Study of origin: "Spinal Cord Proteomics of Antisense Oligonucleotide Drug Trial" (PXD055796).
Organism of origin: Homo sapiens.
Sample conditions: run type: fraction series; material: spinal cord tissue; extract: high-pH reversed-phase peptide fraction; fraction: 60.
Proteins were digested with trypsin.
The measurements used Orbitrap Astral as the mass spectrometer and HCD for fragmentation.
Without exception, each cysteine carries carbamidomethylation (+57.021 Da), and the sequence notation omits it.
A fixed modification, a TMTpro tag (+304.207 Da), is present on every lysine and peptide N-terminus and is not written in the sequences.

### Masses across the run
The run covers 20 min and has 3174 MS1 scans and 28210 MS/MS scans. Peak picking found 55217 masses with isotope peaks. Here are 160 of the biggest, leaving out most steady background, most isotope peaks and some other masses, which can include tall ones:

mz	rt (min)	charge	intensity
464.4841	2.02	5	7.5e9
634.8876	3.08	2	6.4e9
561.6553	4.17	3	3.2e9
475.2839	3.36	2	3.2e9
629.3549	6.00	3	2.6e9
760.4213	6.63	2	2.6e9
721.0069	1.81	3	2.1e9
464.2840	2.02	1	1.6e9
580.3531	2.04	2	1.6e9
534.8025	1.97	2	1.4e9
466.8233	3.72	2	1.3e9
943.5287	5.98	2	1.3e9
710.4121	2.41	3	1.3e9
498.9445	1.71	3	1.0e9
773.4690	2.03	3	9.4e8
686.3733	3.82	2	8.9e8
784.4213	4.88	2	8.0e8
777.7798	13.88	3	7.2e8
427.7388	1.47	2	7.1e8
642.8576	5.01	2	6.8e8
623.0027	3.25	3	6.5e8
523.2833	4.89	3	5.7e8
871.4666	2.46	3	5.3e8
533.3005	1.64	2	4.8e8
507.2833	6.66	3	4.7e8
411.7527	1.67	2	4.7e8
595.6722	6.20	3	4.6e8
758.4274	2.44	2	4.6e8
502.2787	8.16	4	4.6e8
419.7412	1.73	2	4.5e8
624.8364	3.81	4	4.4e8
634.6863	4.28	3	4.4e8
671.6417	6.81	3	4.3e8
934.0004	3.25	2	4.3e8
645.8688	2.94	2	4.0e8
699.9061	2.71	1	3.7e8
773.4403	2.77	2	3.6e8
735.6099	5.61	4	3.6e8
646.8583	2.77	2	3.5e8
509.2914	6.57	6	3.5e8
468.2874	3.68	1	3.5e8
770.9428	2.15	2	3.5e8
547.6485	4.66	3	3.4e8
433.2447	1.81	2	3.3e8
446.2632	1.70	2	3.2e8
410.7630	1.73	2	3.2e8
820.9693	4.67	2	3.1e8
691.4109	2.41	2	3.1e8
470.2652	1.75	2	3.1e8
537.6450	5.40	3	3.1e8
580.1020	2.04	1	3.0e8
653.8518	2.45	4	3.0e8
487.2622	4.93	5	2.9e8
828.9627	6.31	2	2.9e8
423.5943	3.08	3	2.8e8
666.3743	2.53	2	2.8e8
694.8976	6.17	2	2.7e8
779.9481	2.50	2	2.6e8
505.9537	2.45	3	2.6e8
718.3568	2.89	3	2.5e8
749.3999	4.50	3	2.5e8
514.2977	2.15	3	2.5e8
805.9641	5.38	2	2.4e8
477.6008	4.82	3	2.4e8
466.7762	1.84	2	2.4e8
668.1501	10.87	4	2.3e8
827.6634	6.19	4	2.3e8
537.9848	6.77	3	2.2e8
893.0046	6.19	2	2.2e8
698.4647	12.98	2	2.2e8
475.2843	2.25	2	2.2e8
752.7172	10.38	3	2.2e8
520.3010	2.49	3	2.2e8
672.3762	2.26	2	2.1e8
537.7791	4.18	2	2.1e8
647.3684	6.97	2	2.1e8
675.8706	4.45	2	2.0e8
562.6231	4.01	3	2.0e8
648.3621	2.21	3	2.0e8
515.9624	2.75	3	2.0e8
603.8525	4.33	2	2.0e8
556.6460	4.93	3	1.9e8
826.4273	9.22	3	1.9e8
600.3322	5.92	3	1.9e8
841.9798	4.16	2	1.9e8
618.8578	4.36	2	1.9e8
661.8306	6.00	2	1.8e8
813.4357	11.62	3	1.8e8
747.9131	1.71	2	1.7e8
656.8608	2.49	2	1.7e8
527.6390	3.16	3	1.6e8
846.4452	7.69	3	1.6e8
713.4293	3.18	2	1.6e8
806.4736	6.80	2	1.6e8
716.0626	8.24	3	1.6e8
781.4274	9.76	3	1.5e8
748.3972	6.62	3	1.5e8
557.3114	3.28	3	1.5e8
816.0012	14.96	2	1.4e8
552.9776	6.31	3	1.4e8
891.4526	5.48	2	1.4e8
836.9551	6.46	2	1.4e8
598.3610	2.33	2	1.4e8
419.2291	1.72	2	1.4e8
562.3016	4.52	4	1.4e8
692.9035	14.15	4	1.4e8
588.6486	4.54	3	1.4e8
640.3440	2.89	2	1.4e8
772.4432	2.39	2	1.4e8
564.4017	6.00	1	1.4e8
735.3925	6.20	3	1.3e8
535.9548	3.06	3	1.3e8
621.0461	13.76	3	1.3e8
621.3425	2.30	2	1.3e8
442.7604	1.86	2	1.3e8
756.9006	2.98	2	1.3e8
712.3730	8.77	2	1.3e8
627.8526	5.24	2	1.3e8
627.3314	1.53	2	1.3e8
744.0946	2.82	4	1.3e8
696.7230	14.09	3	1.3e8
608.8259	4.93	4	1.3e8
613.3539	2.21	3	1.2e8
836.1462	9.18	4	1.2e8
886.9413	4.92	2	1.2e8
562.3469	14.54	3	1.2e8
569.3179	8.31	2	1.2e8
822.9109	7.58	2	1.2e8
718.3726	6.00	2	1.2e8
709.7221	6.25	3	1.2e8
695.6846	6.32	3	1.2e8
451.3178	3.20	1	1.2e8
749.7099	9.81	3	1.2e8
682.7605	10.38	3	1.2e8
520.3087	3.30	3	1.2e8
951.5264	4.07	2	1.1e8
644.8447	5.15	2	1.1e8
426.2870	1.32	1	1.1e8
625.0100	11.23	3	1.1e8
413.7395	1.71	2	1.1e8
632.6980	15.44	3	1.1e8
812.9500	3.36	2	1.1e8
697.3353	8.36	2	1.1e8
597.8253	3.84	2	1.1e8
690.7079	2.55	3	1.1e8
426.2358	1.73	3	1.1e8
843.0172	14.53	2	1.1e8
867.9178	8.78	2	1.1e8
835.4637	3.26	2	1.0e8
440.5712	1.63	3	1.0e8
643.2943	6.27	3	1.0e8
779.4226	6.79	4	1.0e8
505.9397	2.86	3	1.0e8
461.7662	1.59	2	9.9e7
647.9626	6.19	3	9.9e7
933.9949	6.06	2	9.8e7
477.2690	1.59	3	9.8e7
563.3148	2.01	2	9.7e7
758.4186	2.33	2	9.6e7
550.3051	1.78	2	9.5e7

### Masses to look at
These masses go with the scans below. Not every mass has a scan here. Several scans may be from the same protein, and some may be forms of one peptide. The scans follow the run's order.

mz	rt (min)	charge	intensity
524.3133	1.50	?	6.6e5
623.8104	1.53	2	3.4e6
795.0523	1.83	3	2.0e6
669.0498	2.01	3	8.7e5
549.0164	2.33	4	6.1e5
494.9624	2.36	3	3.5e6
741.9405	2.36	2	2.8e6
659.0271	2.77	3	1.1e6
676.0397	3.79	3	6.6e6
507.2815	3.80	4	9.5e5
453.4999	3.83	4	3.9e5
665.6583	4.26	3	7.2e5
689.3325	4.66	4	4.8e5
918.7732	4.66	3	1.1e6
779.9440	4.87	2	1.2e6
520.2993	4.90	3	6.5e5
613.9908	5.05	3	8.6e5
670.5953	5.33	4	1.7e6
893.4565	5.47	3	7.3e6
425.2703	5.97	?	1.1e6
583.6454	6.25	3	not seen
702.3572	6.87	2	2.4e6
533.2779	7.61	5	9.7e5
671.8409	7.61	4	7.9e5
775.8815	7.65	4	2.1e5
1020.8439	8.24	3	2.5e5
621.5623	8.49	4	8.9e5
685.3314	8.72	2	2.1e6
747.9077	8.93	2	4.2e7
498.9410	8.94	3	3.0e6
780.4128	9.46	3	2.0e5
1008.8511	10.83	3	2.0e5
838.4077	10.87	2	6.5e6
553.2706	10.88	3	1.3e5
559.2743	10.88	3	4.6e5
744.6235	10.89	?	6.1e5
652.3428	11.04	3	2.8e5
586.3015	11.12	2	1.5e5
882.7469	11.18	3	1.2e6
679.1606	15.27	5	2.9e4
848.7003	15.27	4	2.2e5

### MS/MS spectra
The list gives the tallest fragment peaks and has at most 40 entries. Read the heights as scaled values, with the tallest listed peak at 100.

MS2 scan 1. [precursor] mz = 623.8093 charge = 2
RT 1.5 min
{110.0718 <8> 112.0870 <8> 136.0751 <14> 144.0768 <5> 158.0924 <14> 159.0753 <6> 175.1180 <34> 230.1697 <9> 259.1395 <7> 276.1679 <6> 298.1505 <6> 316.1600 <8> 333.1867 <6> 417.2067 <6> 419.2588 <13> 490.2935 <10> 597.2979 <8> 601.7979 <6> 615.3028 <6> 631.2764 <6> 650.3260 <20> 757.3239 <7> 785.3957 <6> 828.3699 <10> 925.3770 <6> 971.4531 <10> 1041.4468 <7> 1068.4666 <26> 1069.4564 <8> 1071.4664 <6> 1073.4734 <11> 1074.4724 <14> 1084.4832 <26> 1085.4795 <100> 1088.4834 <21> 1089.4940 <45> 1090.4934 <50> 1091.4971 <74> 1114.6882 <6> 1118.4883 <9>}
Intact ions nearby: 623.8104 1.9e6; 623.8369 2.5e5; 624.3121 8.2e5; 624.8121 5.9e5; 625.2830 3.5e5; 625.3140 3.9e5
Interpretation: NACYTGTR
Certainty: 99%
Source protein: Plexin-B2 (PLXNB2, O15031)
Ions assigned:
immonium R-17	112.09
immonium Y	136.08
y1-17	158.09
y1	175.12
y2-17	259.14
y2	276.17
y3-17	316.16
y3	333.19
y4-17	417.21
b1	419.26
b2	490.29
y5	597.30
precursor-17^2+	615.30
b3	650.33
y6	757.32
y7	828.37
b6	971.45

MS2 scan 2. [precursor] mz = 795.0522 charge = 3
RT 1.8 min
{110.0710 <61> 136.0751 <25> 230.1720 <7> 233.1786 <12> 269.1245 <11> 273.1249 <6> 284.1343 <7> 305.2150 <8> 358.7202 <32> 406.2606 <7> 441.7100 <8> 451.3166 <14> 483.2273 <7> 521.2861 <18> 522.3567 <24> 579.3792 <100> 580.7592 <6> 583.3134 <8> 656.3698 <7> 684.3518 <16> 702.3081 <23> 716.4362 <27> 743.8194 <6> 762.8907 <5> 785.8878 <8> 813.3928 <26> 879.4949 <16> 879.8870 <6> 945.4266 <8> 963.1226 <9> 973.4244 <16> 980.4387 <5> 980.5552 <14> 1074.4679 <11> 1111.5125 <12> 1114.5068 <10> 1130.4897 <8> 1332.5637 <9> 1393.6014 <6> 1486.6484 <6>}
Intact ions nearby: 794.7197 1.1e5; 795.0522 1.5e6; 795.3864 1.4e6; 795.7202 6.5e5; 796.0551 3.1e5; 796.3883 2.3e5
Interpretation: TDYECTGSNATYHGAK
Certainty: 99%
Source protein: Catenin delta-2 (CTNND2, Q9UQB3)
Ions assigned:
immonium H	110.07
immonium Y	136.08
intact tag	305.22
y4^2+	358.72
b1	406.26
y1	451.32
b2	521.29
y2	522.36
y3	579.38
y8^2+	583.31
b3	684.35
y4	716.44
y12^2+	785.89
b4	813.39
y5	879.49
a5	945.43
b5	973.42
y15-18^2+	980.44
y6	980.56
b6	1074.47
b9	1332.56
b11-18	1486.65

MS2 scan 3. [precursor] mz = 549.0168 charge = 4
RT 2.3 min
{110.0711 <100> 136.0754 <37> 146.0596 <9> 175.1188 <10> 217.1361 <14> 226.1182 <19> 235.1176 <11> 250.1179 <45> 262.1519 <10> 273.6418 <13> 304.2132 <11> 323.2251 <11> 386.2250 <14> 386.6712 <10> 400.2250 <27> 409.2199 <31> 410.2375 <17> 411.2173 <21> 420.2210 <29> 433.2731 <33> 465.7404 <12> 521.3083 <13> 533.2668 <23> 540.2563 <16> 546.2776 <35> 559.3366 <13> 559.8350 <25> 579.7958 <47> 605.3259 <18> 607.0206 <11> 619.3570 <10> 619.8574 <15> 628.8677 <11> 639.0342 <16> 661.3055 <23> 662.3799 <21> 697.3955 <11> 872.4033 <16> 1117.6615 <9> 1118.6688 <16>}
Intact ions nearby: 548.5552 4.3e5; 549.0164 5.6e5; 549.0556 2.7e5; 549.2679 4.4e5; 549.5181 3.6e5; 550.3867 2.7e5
Interpretation: QQTHMLDVM(+15.99)QDHFSR
Certainty: 98%
Source protein: Clusterin (CLU, P10909)
Ions assigned:
immonium H	110.07
y1	175.12
y2	262.15
y4^2+	273.64
y6-17^2+	386.67
b4^2+	400.23
y3	409.22
b1	433.27
b5^2+	465.74
y4	546.28
b7^2+	579.80
y5	661.31
b3	662.38
y7-64	872.40

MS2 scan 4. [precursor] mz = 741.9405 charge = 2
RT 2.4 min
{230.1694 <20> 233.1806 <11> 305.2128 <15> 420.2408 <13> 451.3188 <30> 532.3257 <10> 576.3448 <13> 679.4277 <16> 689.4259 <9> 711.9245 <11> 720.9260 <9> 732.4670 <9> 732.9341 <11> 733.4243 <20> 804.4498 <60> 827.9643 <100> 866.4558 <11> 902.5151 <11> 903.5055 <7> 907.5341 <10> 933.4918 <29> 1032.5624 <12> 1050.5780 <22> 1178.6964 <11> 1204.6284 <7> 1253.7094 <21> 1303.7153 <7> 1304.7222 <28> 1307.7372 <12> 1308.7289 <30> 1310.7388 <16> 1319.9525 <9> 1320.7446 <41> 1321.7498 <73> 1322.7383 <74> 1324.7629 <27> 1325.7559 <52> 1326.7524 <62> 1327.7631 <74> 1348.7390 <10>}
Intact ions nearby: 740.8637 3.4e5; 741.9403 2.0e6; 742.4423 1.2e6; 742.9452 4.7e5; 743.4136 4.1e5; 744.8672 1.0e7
Interpretation: DRLDEVK
Certainty: 99%
Source protein: Apolipoprotein E (APOE, P02649)
Ions assigned:
intact tag	305.21
b1	420.24
y1	451.32
y6^2+	532.33
b2	576.34
y3	679.43
b3	689.43
precursor-18^2+	732.93
precursor-17^2+	733.42
b4	804.45
y5	907.53
b5	933.49
b6	1032.56

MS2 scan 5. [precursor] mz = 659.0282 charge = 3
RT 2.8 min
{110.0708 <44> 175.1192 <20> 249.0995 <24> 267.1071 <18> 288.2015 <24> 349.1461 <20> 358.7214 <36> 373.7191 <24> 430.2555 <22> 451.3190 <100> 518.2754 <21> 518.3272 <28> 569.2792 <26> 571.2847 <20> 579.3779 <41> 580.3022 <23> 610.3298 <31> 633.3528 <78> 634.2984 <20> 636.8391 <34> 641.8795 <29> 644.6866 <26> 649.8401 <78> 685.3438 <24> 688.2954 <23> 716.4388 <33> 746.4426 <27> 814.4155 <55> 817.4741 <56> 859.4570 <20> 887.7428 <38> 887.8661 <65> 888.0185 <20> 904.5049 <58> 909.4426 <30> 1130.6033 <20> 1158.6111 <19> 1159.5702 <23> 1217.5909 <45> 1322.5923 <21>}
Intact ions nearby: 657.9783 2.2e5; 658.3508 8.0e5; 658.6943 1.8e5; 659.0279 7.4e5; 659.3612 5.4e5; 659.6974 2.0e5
Interpretation: NVDLASPEEHQK
Certainty: 99%
Source protein: Protein PALS1 (PALS1, Q8N3R9)
Ions assigned:
immonium H	110.07
EH-18 internal	249.10
EH internal	267.11
y3^2+	358.72
y1	451.32
b2	518.33
y2	579.38
b3	633.35
y3	716.44
b4	746.44
b5	817.47
b6	904.50
b8	1130.60
y7	1158.61

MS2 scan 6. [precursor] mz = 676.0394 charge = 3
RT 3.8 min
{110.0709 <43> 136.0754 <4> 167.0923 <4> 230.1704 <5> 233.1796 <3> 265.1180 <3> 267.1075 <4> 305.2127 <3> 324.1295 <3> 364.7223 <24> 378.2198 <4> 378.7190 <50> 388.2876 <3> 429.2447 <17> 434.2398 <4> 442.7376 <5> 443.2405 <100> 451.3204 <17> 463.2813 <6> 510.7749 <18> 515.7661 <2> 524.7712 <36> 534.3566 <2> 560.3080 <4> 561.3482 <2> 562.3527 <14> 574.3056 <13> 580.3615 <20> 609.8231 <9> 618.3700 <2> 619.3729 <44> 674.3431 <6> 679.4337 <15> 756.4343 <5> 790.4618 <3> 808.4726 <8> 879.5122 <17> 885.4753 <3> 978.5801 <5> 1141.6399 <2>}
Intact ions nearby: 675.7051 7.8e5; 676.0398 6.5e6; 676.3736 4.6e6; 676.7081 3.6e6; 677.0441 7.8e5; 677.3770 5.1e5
Interpretation: SAVGHEYVAEVEK
Certainty: 99%
Source protein: Hematopoietic lineage cell-specific protein (HCLS1, P14317)
Ions assigned:
immonium H	110.07
immonium Y	136.08
HE internal	267.11
intact tag	305.21
GHE internal	324.13
b5^2+	378.72
b6-18^2+	434.24
b6^2+	443.24
y1	451.32
b2	463.28
b7-18^2+	515.77
b7^2+	524.77
a3	534.36
b3	562.35
b8^2+	574.31
y2	580.36
b9^2+	609.82
b4	619.37
b10^2+	674.34
y3	679.43
b5	756.43
y4-18	790.46
y4	808.47
y5	879.51
b6	885.48
y6	978.58
y7	1141.64

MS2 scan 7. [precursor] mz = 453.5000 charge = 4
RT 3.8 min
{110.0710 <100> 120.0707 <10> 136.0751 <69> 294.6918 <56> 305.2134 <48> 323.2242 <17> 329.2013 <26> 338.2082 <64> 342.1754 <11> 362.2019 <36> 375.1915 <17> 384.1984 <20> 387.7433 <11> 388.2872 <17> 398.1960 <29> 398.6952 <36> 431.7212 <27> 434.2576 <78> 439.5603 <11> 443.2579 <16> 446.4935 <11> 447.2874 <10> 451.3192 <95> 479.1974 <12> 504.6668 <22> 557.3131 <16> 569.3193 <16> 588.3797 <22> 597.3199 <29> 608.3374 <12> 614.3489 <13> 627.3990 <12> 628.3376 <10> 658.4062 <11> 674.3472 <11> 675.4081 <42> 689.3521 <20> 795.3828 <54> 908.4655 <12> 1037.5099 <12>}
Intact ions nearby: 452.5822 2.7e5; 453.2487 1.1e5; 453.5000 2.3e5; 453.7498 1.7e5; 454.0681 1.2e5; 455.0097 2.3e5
Interpretation: EYTD(-18.01)LEVSHK
Certainty: 60%
Other possibilities: EYT(-18.01)DLEVSHK 20%; EYTDLE(-18.01)VSHK 10%
Too few site-determining ions to place the modification firmly.
Source protein: Reticulon-4 (RTN4, Q9NQC3)
Ions assigned for the leading candidate:
immonium H	110.07
immonium Y	136.08
y2^2+	294.69
intact tag	305.21
y3-18^2+	329.20
y3^2+	338.21
y4^2+	387.74
b1	434.26
y5-18^2+	443.26
y1	451.32
y7^2+	557.31
a2	569.32
y2	588.38
b2	597.32
y3	675.41
b4	795.38
b5	908.47
b6	1037.51

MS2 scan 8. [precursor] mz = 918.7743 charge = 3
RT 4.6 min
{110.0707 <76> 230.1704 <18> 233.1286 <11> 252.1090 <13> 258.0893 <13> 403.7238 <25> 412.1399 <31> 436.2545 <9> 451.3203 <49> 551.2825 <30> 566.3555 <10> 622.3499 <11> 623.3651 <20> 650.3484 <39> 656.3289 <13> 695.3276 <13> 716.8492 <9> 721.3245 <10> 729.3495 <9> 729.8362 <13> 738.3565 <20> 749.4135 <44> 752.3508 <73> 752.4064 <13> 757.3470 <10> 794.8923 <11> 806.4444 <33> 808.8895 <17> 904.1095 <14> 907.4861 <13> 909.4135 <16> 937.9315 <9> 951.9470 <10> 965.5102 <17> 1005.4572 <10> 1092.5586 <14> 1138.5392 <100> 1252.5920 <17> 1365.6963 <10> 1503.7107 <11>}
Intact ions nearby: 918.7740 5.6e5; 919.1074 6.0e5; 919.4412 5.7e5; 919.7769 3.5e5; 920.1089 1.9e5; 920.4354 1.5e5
Interpretation: MDVVGTGQCHNIPCEEGDK
Certainty: 99%
Source protein: Gamma-interferon-inducible protein 16 (IFI16, Q16666)
Ions assigned:
immonium H	110.07
HN internal	252.11
PC internal	258.09
CHN internal	412.14
b1	436.25
y1	451.32
b2	551.28
y2	566.36
a3	622.35
y3	623.37
b3	650.35
b10^2+	695.33
b4	749.41
b11^2+	752.35
y4	752.41
b5	806.44
b12^2+	808.89
b6	907.49
b8	1092.56
y7	1138.54
b9	1252.59
b11	1503.71

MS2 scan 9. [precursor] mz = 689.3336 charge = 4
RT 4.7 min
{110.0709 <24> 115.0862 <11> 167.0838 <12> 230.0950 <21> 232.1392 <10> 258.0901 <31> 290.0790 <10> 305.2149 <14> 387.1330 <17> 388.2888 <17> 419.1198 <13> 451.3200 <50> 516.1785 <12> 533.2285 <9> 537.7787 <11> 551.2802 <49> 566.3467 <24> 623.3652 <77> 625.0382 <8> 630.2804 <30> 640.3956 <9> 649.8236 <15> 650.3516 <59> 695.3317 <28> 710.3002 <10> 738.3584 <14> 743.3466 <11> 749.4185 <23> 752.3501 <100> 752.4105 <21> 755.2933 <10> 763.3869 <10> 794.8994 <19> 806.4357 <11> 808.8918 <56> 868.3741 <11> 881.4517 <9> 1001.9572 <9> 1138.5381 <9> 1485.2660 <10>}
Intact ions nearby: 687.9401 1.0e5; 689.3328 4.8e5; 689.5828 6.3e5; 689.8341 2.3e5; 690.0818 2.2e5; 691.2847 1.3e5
The same neutral mass as scan 8, in a different charge state and at about the same time. The peaks in common include scan 8's b10^2+, b11^2+, b12^2+, y1, y2, y3, y4 and y7.
Interpretation: MDVVGTGQCHNIPCEEGDK
Certainty: 99%
Source protein: Gamma-interferon-inducible protein 16 (IFI16, Q16666)
Ions assigned:
immonium H	110.07
PC-28 internal	230.10
PC internal	258.09
CE internal	290.08
intact tag	305.21
PCE internal	387.13
CEE internal	419.12
y1	451.32
PCEE internal	516.18
b2	551.28
y2	566.35
y3	623.37
b3	650.35
b10^2+	695.33
b11-18^2+	743.35
b4	749.42
b11^2+	752.35
y4	752.41
b5	806.44
b12^2+	808.89
y5	881.45
b15^2+	1001.96
y7	1138.54

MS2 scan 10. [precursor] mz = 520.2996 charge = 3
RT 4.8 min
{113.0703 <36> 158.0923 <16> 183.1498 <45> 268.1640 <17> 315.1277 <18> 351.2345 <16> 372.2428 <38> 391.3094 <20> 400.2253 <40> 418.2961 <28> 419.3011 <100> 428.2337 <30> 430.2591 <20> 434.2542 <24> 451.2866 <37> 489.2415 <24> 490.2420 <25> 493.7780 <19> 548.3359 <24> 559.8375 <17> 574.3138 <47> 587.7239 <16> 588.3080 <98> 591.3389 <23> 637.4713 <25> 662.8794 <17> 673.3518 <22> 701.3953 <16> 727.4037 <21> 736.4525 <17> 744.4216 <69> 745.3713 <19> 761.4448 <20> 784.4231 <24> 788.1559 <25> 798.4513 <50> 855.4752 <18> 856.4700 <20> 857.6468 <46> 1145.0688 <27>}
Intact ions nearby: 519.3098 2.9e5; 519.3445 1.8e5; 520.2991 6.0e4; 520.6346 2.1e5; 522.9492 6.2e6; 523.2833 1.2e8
Interpretation: ERLGPLVEQGR selected as M+1
Certainty: 90%
Source protein: Apolipoprotein E (APOE, P02649)
Ions assigned:
y1-17	158.09
LGP internal	268.16
EQG internal	315.13
y8^2+	428.23
b1	434.25
y4	489.24
y5	588.31
b8-17^2+	591.34
y6	701.40
y7	798.45
y8	855.48

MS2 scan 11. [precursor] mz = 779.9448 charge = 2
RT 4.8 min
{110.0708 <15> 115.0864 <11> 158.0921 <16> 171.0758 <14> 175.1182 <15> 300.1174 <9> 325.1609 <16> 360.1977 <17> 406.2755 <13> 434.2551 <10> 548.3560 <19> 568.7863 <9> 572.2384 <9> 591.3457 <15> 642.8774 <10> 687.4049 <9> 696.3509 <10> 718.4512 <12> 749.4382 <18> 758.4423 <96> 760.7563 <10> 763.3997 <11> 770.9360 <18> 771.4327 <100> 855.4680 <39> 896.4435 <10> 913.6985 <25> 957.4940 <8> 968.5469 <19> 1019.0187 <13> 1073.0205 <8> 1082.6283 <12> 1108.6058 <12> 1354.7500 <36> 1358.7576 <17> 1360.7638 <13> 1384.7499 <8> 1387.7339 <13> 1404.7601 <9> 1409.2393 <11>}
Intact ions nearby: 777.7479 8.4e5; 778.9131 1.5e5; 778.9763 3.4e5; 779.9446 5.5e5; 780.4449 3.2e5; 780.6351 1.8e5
Interpretation: ER(+0.98)LGPLVEQGR
Certainty: 90%
Source protein: Apolipoprotein E (APOE, P02649)
Ions assigned:
y1-17	158.09
y1	175.12
y3	360.20
b1	434.26
b2	591.35
precursor-18^2+	770.94
precursor-17^2+	771.43
y8	855.47
y9	968.55
y10-17	1108.61

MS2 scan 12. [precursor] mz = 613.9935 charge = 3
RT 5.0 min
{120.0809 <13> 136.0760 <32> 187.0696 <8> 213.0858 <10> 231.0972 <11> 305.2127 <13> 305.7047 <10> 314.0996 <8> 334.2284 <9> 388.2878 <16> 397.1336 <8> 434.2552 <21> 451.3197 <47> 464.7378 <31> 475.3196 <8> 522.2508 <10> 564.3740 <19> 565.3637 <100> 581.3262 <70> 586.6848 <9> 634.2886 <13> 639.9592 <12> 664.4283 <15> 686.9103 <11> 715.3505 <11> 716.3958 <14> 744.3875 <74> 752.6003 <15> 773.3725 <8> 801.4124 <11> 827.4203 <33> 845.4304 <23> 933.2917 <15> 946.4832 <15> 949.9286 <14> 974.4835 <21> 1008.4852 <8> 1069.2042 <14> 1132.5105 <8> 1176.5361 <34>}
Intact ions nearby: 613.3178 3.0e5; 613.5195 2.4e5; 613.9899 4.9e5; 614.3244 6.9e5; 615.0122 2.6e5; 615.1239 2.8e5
Interpretation: EFYTESDVNK
Certainty: 99%
Source protein: Adenylate cyclase type 2 (ADCY2, Q08462)
Ions assigned:
immonium F	120.08
immonium Y	136.08
TE-18 internal	213.09
TE internal	231.10
intact tag	305.21
b1	434.26
y1	451.32
y2	565.36
b2	581.33
y3	664.43
a3	716.40
b3	744.39
b4-18	827.42
b4	845.43
a5	946.48
b5	974.48
b7	1176.54

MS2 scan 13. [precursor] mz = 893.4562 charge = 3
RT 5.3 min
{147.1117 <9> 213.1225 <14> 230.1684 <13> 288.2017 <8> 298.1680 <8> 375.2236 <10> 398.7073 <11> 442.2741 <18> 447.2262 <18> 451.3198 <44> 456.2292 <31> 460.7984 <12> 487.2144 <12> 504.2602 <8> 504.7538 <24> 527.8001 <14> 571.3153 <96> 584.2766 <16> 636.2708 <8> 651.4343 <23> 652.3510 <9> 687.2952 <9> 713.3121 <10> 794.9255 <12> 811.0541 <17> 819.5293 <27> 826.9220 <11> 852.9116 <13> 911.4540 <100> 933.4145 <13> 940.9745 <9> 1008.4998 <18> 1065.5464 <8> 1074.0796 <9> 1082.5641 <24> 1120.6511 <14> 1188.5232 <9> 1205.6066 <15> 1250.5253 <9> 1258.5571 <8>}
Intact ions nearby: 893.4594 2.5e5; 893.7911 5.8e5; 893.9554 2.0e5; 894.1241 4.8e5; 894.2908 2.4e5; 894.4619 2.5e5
Interpretation: HEPENPPPYEEAM(+15.99)SVSLK
Certainty: 90%
Source protein: Reticulon-4 (RTN4, Q9NQC3)
Ions assigned:
b1	442.27
b5-18^2+	447.23
y1	451.32
b5^2+	456.23
PPYE internal	487.21
b6^2+	504.75
b2	571.32
y3	651.43
PPYEEA internal	687.30
PPPYEE internal	713.31
y5-18	819.53
y12-18^2+	826.92
b5	911.45
b6	1008.50
y8-64	1120.65

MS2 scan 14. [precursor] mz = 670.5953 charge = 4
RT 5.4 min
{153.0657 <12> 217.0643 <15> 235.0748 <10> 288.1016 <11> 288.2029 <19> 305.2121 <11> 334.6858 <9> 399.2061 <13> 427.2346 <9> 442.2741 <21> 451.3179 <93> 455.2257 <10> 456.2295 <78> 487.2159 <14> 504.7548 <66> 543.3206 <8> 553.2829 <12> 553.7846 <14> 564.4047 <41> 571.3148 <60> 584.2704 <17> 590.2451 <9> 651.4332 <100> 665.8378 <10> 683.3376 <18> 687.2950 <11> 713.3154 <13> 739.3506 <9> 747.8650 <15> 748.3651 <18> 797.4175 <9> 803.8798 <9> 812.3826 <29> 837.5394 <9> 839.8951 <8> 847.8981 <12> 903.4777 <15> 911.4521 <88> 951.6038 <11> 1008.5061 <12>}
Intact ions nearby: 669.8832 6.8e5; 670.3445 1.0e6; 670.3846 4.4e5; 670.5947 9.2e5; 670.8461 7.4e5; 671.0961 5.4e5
Interpretation: HEPENPPPYEEAM(+15.99)SVSLK selected as M+1
Certainty: 99%
Source protein: Reticulon-4 (RTN4, Q9NQC3)
Ions assigned:
M(+15.99)S-18 internal	217.06
M(+15.99)S internal	235.07
intact tag	305.21
b3^2+	334.69
b4^2+	399.21
b1	442.27
y1	451.32
PPPY internal	455.23
b5^2+	456.23
PPYE internal	487.22
b6^2+	504.75
a2	543.32
b7^2+	553.28
b7^2+ iso1	553.78
y2	564.40
b2	571.31
PPPYE internal	584.27
PYEEA internal	590.25
y3	651.43
precursor-18^4+	665.84
b9^2+	683.34
PPYEEA internal	687.30
PPPYEE internal	713.32
b10-17^2+	739.35
b10^2+	747.87
b10^2+ iso1	748.37
b4	797.42
b11-17^2+	803.88
b11^2+	812.38
y5	837.54
b12^2+	847.90
b5	911.45
b6	1008.51

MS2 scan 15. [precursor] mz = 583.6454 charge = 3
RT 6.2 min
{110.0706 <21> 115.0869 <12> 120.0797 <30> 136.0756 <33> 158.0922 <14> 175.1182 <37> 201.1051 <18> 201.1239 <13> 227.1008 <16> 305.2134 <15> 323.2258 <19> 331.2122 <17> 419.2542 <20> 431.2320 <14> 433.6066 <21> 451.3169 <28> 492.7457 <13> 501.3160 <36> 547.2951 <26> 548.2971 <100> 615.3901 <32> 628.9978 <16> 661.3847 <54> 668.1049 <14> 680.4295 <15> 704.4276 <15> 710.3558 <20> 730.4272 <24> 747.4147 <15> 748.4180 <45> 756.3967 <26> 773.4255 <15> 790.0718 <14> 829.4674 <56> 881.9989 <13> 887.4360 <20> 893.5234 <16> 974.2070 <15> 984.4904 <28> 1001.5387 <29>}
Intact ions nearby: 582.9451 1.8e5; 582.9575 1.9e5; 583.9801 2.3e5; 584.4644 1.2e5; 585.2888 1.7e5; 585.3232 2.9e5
Interpretation: NELSPMDR(+0.98)GLGVR
Certainty: 85%
Other possibilities: something else 15%
Source protein: Hormone-sensitive lipase (LIPE, Q05469)
Ions assigned:
y1-17	158.09
y1	175.12
LS internal	201.12
intact tag	305.21
y3	331.21
b1	419.25
y9-17^2+	492.75
y5	501.32
b2	548.30
b3	661.38
b4	748.42
y7-17	756.40
y7	773.43
y8-17	887.44
y9-17	984.49
y9	1001.54

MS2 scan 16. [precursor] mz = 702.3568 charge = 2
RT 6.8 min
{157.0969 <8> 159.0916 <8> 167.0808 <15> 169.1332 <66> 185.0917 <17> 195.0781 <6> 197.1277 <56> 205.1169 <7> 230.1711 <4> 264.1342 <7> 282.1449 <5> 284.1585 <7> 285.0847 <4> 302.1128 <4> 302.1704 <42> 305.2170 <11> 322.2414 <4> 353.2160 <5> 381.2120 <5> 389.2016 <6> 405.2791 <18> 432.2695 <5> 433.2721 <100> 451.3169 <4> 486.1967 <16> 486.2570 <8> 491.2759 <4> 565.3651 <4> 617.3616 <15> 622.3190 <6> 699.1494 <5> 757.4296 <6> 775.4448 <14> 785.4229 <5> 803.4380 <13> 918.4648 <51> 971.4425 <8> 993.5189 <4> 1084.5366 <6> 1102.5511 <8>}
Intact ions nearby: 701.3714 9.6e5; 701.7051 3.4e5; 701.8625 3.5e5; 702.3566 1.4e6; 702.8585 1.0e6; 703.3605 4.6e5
Interpretation: QPSWDPSPVS
Certainty: 99%
Source protein: Reticulon-4 (RTN4, Q9NQC3)
Ions assigned:
PS-28 internal	157.10
immonium W	159.09
PS-18 internal	167.08
PV-28 internal	169.13
PS internal	185.09
PV internal	197.13
y2	205.12
PSP-18 internal	264.13
PSP internal	282.14
y3-18	284.16
WD internal	302.11
y3	302.17
intact tag	305.22
PSPV internal	381.21
y4	389.20
a1	405.28
b1	433.27
PSWD internal	486.20
y5	486.26
b3	617.36
a4	775.44
b4-18	785.42
b4	803.44
b5	918.46
y9	971.44
b7-18	1084.54
b7	1102.55

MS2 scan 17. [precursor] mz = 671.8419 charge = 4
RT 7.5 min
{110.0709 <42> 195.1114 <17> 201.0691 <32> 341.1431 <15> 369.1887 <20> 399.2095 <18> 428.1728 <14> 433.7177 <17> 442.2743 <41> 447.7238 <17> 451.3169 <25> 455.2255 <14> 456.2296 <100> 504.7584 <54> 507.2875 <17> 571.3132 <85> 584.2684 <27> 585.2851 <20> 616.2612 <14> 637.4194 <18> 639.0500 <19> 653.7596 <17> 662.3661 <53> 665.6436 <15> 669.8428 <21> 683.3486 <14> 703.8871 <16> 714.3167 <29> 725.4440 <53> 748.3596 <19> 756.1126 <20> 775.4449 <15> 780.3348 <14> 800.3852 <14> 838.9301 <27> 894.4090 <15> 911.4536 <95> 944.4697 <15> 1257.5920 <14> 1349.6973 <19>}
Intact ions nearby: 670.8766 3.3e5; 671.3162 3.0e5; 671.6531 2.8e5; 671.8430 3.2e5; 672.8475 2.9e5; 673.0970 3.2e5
Interpretation: HEPENPPPYEEAMSVSLK plus a sodium ion in place of a proton (+21.982 Da), site not determined
Certainty: 40%
Other possibilities: something else 60%
Source protein: Reticulon-4 (RTN4, Q9NQC3), if the peptide is right
Ions assigned:
immonium H	110.07
PP internal	195.11
PEN internal	341.14
b4^2+	399.21
b1	442.27
b5-17^2+	447.72
y1	451.32
PPPY internal	455.23
b5^2+	456.23
b6^2+	504.76
b2	571.31
b9^2+	683.35
y12^2+	838.93
b5	911.45
y14^2+	944.47

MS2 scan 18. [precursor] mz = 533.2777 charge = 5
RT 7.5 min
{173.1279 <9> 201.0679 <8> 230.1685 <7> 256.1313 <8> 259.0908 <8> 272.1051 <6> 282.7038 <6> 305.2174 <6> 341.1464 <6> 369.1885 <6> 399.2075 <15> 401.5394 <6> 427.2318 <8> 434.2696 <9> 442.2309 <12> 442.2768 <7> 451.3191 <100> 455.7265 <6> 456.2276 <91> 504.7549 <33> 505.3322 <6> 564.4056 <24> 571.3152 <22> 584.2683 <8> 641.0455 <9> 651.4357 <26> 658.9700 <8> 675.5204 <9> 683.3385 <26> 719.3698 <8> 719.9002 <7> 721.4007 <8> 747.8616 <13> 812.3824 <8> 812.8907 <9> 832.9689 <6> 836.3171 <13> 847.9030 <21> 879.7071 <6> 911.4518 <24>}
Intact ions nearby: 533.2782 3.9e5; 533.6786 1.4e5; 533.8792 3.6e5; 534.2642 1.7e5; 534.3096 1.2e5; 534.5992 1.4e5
Against scan 13, the neutral mass is about 15.99 Da lighter. Recurring here: that scan's b1, b2, b5, b5^2+, b6^2+, y1 and y3.
Interpretation: HEPENPPPYEEAMSVSLK
Certainty: 99%
Source protein: Reticulon-4 (RTN4, Q9NQC3)
Ions assigned:
EE internal	259.09
y2^2+	282.70
PEN internal	341.15
b4^2+	399.21
b1	442.28
y1	451.32
b5^2+	456.23
b6^2+	504.75
y2	564.41
b2	571.32
PPPYE internal	584.27
y3	651.44
b9^2+	683.34
b10^2+	747.86
b11^2+	812.38
b11^2+ iso1	812.89
b12^2+	847.90
b5	911.45

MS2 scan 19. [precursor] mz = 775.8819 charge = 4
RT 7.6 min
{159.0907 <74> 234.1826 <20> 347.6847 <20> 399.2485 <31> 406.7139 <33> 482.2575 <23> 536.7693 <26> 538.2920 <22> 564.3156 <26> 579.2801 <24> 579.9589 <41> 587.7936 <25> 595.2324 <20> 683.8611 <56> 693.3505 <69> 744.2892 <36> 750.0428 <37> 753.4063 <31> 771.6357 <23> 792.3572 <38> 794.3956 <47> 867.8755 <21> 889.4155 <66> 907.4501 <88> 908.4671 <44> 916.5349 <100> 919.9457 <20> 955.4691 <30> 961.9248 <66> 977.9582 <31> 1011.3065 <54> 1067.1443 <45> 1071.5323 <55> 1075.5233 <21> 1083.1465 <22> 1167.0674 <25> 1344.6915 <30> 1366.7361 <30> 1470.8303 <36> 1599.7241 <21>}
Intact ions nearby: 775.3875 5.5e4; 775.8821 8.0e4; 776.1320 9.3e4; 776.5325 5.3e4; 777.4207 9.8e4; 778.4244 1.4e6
Interpretation: CVEVDVWDGPSGEPVVYHGHTLTSR
Certainty: 90%
Source protein: 1-phosphatidylinositol 4,5-bisphosphate phosphodiesterase delta-4 (PLCD4, Q9BRC7)
Ions assigned:
immonium W	159.09
b2	564.32
y12^2+	683.86
b3	693.35
y7-18	753.41
precursor-17^4+	771.64
b5	907.45
y8	908.47
y9	1071.53
y12	1366.74

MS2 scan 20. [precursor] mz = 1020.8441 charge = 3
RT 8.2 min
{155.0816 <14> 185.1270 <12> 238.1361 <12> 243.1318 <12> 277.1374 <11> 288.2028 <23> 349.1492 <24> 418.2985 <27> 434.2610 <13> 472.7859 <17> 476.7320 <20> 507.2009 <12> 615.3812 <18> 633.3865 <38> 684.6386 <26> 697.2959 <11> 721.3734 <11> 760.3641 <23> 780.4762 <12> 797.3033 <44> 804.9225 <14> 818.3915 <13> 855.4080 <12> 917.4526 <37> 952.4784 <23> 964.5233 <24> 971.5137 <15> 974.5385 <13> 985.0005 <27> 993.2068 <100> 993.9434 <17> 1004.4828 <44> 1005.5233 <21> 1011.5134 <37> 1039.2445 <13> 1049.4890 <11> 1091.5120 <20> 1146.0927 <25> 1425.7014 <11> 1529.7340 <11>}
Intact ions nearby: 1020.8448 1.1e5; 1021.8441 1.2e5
Interpretation: SQLPTLEQDGGTQNPVSSPGMSQELR
Certainty: 60%
Other possibilities: something else 40%
Source protein: Transcriptional coactivator YAP1 (YAP1, P46937), if the peptide is right
Ions assigned:
y2	288.20
b3-18	615.38
b3	633.39
y8	917.45
y9	1004.48
y10	1091.51
y14	1529.73

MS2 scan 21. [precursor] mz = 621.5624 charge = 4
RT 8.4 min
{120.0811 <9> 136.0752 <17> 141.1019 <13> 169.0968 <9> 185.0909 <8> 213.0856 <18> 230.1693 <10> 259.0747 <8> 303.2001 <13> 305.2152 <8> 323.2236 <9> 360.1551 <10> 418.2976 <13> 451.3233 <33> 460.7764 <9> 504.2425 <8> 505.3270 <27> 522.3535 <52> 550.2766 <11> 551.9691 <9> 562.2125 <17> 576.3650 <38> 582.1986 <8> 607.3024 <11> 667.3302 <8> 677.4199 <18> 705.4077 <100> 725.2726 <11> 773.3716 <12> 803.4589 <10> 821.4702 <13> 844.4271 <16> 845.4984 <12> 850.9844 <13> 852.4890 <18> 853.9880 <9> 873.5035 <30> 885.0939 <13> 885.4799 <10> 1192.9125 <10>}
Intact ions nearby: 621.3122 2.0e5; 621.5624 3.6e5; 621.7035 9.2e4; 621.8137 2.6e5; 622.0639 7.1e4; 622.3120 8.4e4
Interpretation: LSAEPAPDFSDYSEM(+15.99)AK selected as M+1
Certainty: 90%
Other possibilities: LSAEPAP(+15.99)DFSDYSEMAK selected as M+1 5%
Too few site-determining ions to place the modification firmly.
Source protein: Reticulon-4 (RTN4, Q9NQC3)
Ions assigned for the leading candidate:
immonium F	120.08
immonium Y	136.08
PA-28 internal	141.10
PA internal	169.10
PD-28 internal	185.09
PD internal	213.09
intact tag	305.22
PDF internal	360.16
b1	418.30
y1	451.32
b2	505.33
y2	522.35
PDFSD internal	562.21
b3	576.37
b4	705.41
PDFSDY internal	725.27
y5-64	821.47
a6	845.50
b6	873.50
y5	885.48

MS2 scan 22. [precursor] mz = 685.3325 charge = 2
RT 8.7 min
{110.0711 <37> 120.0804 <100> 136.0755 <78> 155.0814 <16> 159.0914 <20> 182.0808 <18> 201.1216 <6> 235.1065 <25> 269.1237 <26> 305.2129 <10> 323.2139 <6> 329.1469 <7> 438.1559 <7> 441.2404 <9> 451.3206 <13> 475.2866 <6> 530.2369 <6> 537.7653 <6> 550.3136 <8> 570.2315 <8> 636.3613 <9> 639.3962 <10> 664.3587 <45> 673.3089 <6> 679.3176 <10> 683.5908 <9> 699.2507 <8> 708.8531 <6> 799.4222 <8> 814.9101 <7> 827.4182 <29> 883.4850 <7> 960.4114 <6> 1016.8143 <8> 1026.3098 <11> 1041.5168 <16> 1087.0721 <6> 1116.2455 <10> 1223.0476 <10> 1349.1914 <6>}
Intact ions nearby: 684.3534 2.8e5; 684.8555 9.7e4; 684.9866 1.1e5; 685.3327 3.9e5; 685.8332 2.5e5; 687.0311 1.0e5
Interpretation: STGNYVDFY
Certainty: 98%
Source protein: Catenin delta-2 (CTNND2, Q9UQB3)
Ions assigned:
immonium F	120.08
immonium Y	136.08
y1	182.08
intact tag	305.21
y2	329.15
b2-18	475.29
b3	550.31
a4	636.36
b4	664.36
a5	799.42
b5	827.42
y8-18	960.41
b7	1041.52

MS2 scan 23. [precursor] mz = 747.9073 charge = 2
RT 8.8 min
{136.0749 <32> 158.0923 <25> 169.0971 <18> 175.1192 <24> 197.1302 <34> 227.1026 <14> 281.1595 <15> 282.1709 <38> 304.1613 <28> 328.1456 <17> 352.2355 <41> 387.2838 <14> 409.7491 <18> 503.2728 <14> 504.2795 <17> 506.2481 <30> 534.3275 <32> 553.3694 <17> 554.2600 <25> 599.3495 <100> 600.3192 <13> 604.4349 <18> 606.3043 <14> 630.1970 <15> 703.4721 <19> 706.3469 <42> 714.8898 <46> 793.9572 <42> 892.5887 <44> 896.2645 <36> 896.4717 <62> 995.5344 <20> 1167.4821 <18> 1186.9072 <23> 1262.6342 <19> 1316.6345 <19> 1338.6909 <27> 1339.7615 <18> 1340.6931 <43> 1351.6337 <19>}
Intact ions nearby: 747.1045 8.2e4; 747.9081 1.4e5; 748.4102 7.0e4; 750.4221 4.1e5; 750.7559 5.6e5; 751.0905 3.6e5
Interpretation: DTIFDVPVER
Certainty: 90%
Source protein: Gamma-butyrobetaine dioxygenase (BBOX1, O75936)
Ions assigned:
y1-17	158.09
y1	175.12
y2	304.16
b2-18	503.27
y5	599.35
b5	896.47
b6	995.53

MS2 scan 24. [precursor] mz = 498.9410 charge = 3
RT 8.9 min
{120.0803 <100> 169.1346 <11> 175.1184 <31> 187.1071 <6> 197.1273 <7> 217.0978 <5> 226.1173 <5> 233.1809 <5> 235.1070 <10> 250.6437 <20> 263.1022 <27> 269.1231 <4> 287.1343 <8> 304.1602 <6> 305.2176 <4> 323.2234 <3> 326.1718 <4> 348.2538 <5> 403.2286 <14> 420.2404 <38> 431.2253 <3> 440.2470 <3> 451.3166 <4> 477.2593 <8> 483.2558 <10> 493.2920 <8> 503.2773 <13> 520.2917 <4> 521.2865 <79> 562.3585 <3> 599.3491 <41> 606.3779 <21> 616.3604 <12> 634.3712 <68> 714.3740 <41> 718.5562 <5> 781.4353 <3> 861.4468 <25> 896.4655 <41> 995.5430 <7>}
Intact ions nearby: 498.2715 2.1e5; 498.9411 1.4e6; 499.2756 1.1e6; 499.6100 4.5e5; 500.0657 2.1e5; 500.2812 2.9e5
The same neutral mass as scan 23, at another charge and at about the same time. Shared peaks include that scan's b5, y1, y2 and y5.
Interpretation: DTIFDVPVER
Certainty: 99%
Source protein: Gamma-butyrobetaine dioxygenase (BBOX1, O75936)
Ions assigned:
immonium F	120.08
VP-28 internal	169.13
y1	175.12
VP internal	197.13
FD-28 internal	235.11
y4^2+	250.64
FD internal	263.10
y2-17	287.13
y2	304.16
PVE internal	326.17
y3	403.23
b1	420.24
y7^2+	431.23
y4-17	483.26
a2	493.29
b2-18	503.28
b2	521.29
y5	599.35
a3	606.38
b3-18	616.36
b3	634.37
y6	714.37
b4	781.44
y7	861.45
b5	896.47

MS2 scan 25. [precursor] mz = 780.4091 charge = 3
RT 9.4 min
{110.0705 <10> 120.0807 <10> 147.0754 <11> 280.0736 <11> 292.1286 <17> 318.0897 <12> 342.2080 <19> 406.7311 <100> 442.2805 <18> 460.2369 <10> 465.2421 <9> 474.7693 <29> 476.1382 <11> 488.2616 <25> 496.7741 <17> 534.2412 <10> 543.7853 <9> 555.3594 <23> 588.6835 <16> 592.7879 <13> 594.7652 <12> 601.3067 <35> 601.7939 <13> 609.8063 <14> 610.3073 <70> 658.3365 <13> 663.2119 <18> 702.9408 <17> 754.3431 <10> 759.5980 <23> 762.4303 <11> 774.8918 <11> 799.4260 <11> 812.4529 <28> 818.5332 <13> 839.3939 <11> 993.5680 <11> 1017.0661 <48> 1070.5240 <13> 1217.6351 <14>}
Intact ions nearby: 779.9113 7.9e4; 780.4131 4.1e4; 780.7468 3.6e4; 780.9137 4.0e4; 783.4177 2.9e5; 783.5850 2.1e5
Interpretation: unidentified

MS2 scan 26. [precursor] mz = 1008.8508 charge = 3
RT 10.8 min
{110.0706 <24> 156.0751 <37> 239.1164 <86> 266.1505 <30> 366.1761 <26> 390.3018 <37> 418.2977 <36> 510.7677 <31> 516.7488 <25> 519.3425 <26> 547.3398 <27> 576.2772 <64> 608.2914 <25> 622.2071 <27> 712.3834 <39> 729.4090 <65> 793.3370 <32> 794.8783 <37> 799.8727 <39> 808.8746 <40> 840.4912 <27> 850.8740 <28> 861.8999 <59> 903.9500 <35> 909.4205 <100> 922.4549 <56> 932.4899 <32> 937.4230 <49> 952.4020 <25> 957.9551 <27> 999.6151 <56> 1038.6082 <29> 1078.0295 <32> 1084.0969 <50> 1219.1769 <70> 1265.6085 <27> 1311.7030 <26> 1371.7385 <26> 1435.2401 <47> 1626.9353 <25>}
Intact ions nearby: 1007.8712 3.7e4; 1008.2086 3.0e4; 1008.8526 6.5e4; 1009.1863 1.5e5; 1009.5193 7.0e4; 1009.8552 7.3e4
Interpretation: IEMEDQTNDVHEAGIPVLDYK
Certainty: 85%
Other possibilities: something else 15%
Source protein: Plexin-B2 (PLXNB2, O15031)
Ions assigned:
immonium H	110.07
VHE internal	366.18
a1	390.30
b1	418.30
a2	519.34
b2	547.34
y3-17	712.38
y3	729.41
b11-18^2+	799.87
b11^2+	808.87
b5	922.45
b14^2+	937.42
y6	1038.61
b8	1265.61
y12-18	1626.94

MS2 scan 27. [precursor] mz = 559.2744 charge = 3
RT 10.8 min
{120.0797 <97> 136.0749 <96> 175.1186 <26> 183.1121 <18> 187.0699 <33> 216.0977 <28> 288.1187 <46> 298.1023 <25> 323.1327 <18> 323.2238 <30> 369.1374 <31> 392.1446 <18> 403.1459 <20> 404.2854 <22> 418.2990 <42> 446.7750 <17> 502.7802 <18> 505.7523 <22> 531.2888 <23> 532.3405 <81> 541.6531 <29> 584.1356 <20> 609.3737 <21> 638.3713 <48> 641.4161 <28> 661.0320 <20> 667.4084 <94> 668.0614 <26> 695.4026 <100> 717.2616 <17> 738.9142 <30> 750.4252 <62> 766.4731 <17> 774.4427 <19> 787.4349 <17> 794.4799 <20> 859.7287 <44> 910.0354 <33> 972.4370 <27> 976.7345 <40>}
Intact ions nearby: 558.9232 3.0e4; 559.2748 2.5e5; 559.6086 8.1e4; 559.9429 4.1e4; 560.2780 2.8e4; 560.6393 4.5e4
Interpretation: LNYVFDEGEANT
Certainty: 90%
Source protein: PI-PLC X domain-containing protein 3 (PLCXD3, Q63HM9)
Ions assigned:
immonium F	120.08
immonium Y	136.07
EG internal	187.07
y2-18	216.10
y3-17	288.12
FDE internal	392.14
b1	418.30
b2	532.34
a3	667.41
b3	695.40
y7-18	717.26
a4	766.47
b4	794.48

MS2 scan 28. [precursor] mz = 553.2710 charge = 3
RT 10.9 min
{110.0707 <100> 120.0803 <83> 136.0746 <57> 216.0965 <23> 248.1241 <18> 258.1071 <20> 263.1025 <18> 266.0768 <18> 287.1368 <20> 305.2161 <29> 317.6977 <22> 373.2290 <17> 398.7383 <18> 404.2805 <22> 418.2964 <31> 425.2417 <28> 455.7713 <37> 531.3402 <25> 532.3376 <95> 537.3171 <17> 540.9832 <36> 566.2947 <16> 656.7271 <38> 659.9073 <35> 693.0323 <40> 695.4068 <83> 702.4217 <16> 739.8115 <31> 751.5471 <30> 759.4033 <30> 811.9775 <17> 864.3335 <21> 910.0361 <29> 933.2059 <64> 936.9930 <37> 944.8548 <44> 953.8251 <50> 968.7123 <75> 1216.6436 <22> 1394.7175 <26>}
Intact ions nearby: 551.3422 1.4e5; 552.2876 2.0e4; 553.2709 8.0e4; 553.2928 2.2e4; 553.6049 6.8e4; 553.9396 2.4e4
Relative to scan 27, this peptide measures about 18.01 Da lighter. Recurring here: scan 27's b1, b2 and b3.
Interpretation: LNYVFDEGEANT(-18.01)
Certainty: 60%
Other possibilities: LNYVFDE(-18.01)GEANT 10%; LNYVFDEGE(-18.01)ANT 10%; LNYVFD(-18.01)EGEANT 5%; something else 15%
Too few site-determining ions to place the modification firmly.
Source protein: PI-PLC X domain-containing protein 3 (PLCXD3, Q63HM9)
Ions assigned for the leading candidate:
immonium F	120.08
immonium Y	136.07
y2	216.10
GEA internal	258.11
y3	287.14
b1	418.30
b2	532.34
b3	695.41
y8	864.33

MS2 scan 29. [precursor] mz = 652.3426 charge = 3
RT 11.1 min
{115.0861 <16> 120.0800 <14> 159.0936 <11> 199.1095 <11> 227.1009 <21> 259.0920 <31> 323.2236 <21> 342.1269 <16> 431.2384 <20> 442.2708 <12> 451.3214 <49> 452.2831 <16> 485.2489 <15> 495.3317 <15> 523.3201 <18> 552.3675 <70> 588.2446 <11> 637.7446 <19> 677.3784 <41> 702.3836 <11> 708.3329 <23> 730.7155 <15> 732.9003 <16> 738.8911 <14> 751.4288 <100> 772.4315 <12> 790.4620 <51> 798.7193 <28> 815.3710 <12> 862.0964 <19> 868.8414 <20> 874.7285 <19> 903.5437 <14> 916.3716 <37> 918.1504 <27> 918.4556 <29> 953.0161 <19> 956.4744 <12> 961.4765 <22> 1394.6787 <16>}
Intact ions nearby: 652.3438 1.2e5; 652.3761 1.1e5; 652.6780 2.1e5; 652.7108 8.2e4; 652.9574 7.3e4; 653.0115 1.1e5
Interpretation: FAIDPELRGAEFER selected as M+1
Certainty: 35%
Other possibilities: something else 65%
Source protein: Hormone-sensitive lipase (LIPE, Q05469), if the peptide is right
Ions assigned:
immonium F	120.08
b1	452.28
a2	495.33
b2	523.32
y6	708.33
b4	751.43

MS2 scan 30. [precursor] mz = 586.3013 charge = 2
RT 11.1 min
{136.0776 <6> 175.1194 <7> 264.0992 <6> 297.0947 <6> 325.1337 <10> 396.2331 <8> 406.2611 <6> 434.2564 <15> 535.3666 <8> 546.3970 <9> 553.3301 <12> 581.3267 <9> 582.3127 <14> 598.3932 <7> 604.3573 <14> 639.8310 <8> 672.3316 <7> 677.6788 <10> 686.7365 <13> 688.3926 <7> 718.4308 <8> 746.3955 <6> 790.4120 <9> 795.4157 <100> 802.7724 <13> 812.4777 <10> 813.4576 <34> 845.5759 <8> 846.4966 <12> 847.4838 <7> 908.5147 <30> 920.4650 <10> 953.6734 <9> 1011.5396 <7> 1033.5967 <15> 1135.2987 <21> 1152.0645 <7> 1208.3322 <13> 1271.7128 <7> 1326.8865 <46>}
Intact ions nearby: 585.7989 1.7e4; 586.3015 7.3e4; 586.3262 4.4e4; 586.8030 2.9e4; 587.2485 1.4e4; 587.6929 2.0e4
Interpretation: EFVDLMN
Certainty: 75%
Other possibilities: something else 25%
Source protein: Gamma-butyrobetaine dioxygenase (BBOX1, O75936), if the peptide is right
Ions assigned:
y2	264.10
a1	406.26
b1	434.26
a2	553.33
b2	581.33
b4	795.42
b5	908.51

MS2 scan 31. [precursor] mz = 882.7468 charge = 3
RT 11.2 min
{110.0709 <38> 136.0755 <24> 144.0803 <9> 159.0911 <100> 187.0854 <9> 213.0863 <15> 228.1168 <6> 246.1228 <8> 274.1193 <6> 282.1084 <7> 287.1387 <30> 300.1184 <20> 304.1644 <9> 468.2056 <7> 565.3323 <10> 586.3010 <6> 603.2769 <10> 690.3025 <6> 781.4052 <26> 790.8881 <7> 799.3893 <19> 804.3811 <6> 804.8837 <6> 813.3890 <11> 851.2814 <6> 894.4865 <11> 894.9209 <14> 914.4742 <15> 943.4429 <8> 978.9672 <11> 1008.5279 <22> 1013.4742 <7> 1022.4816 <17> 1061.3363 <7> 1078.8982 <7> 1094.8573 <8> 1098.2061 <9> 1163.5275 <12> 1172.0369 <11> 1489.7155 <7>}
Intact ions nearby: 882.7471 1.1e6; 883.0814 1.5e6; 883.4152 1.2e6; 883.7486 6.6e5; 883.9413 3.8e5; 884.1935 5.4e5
Interpretation: PYSELNYETSHYPASPDSWV
Certainty: 99%
Source protein: Catenin delta-2 (CTNND2, Q9UQB3)
Ions assigned:
immonium H	110.07
immonium Y	136.08
immonium W	159.09
PD internal	213.09
SW-28 internal	246.12
SW internal	274.12
SPD-18 internal	282.11
SPD internal	300.12
y2	304.16
PASPD internal	468.21
b2	565.33
y5	603.28
y6	690.30
b4	781.41
b11-18^2+	804.38
b11-17^2+	804.88
b11^2+	813.39
b5	894.49
b12^2+	894.92
b13^2+	943.44
b14^2+	978.97
b6	1008.53
b15-18^2+	1013.47
b15^2+	1022.48
b18-17^2+	1163.53
b18^2+	1172.04

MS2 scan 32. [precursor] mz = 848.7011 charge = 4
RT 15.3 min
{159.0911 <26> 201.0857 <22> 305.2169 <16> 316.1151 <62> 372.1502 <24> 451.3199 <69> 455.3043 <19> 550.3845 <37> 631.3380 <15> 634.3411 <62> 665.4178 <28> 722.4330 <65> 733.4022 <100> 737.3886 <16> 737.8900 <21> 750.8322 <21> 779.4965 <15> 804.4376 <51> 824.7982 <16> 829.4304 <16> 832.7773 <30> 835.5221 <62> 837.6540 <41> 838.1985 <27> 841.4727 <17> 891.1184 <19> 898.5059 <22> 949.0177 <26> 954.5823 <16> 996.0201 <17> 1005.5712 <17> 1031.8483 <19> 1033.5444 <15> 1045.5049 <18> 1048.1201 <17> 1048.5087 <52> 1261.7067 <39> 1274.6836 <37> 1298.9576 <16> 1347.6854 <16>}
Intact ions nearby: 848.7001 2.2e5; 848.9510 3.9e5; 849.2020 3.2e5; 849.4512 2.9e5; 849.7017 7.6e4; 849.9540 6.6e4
Interpretation: EEAVAEDVLNVDAWQDGAVLQIGDVK
Certainty: 90%
Source protein: 2',5'-phosphodiesterase 12 (PDE12, Q6L8Q7)
Ions assigned:
immonium W	159.09
EA internal	201.09
AED internal	316.12
QDGA internal	372.15
y1	451.32
y2	550.38
b3	634.34
y3	665.42
y4	722.43
b4	733.40
b5	804.44
y5	835.52
b7	1048.51

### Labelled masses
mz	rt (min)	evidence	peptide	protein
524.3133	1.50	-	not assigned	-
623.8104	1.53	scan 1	NACYTGTR	PLXNB2
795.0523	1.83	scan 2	TDYECTGSNATYHGAK	CTNND2
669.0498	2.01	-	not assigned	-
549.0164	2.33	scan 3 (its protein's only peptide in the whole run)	QQTHMLDVM(+15.99)QDHFSR	CLU (rests on one peptide)
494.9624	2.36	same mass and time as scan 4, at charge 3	DRLDEVK	APOE
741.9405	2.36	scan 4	DRLDEVK	APOE
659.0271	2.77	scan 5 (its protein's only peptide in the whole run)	NVDLASPEEHQK	PALS1 (rests on one peptide)
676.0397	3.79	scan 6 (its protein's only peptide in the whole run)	SAVGHEYVAEVEK	HCLS1 (rests on one peptide)
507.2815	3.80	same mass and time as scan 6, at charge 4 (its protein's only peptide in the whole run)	SAVGHEYVAEVEK	HCLS1 (rests on one peptide)
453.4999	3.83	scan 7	EYTD(-18.01)LEVSHK (site uncertain)	RTN4
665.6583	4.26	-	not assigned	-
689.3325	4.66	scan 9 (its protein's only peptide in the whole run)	MDVVGTGQCHNIPCEEGDK	IFI16 (rests on one peptide)
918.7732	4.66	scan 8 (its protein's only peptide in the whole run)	MDVVGTGQCHNIPCEEGDK	IFI16 (rests on one peptide)
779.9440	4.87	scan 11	ER(+0.98)LGPLVEQGR	APOE
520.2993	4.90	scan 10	ERLGPLVEQGR selected as M+1	APOE
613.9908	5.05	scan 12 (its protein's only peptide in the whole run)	EFYTESDVNK	ADCY2 (rests on one peptide)
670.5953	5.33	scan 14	HEPENPPPYEEAM(+15.99)SVSLK selected as M+1	RTN4
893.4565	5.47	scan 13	HEPENPPPYEEAM(+15.99)SVSLK	RTN4
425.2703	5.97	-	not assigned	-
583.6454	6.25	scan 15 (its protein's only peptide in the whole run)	NELSPMDR(+0.98)GLGVR	LIPE (rests on one peptide)
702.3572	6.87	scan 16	QPSWDPSPVS	RTN4
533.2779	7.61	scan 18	HEPENPPPYEEAMSVSLK	RTN4
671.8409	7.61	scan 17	HEPENPPPYEEAMSVSLK and a sodium ion in place of a proton (+21.982 Da), position not fixed by the fragments (only a guess)	RTN4, if the peptide is right
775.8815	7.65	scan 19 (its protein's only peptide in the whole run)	CVEVDVWDGPSGEPVVYHGHTLTSR	PLCD4 (rests on one peptide)
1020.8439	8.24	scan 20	SQLPTLEQDGGTQNPVSSPGMSQELR (uncertain)	YAP1, if the peptide is right
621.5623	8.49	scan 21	LSAEPAPDFSDYSEM(+15.99)AK selected as M+1 (site uncertain)	RTN4
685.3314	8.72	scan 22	STGNYVDFY	CTNND2
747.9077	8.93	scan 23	DTIFDVPVER	BBOX1
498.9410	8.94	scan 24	DTIFDVPVER	BBOX1
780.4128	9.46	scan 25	not assigned	-
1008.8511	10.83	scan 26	IEMEDQTNDVHEAGIPVLDYK	PLXNB2
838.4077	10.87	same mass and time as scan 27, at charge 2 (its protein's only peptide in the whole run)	LNYVFDEGEANT	PLCXD3 (rests on one peptide)
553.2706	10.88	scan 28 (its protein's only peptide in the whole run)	LNYVFDEGEANT(-18.01) (site uncertain)	PLCXD3 (rests on one peptide)
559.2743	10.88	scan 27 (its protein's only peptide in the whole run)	LNYVFDEGEANT	PLCXD3 (rests on one peptide)
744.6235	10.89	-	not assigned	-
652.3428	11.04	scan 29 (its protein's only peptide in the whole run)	FAIDPELRGAEFER selected as M+1 (only a guess)	LIPE, if the peptide is right (rests on one peptide)
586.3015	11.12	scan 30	EFVDLMN (uncertain)	BBOX1, if the peptide is right
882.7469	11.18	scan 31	PYSELNYETSHYPASPDSWV	CTNND2
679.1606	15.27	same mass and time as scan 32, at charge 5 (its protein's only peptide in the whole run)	EEAVAEDVLNVDAWQDGAVLQIGDVK	PDE12 (rests on one peptide)
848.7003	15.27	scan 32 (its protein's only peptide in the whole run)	EEAVAEDVLNVDAWQDGAVLQIGDVK	PDE12 (rests on one peptide)

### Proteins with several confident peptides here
- Scans 1 and 26: 2 peptides of Plexin-B2 (PLXNB2, O15031). These scans cover residues 328-335 and 1258-1278 of its 1838 residues.
- Scans 2, 22 and 31: 3 peptides of Catenin delta-2 (CTNND2, Q9UQB3). These scans cover residues 1088-1103, 1193-1201 and 1206-1225 of its 1225 residues.
- Scans 4, 10 and 11: 2 peptides of Apolipoprotein E (APOE, P02649). These scans cover residues 197-207 and 245-251 of its 317 residues.
- Scans 7, 13, 14, 16, 18 and 21: 4 peptides of Reticulon-4 (RTN4, Q9NQC3). These scans cover residues 105-114, 651-668, 707-723 and 888-897 of its 1192 residues. Scan 17 may belong here too.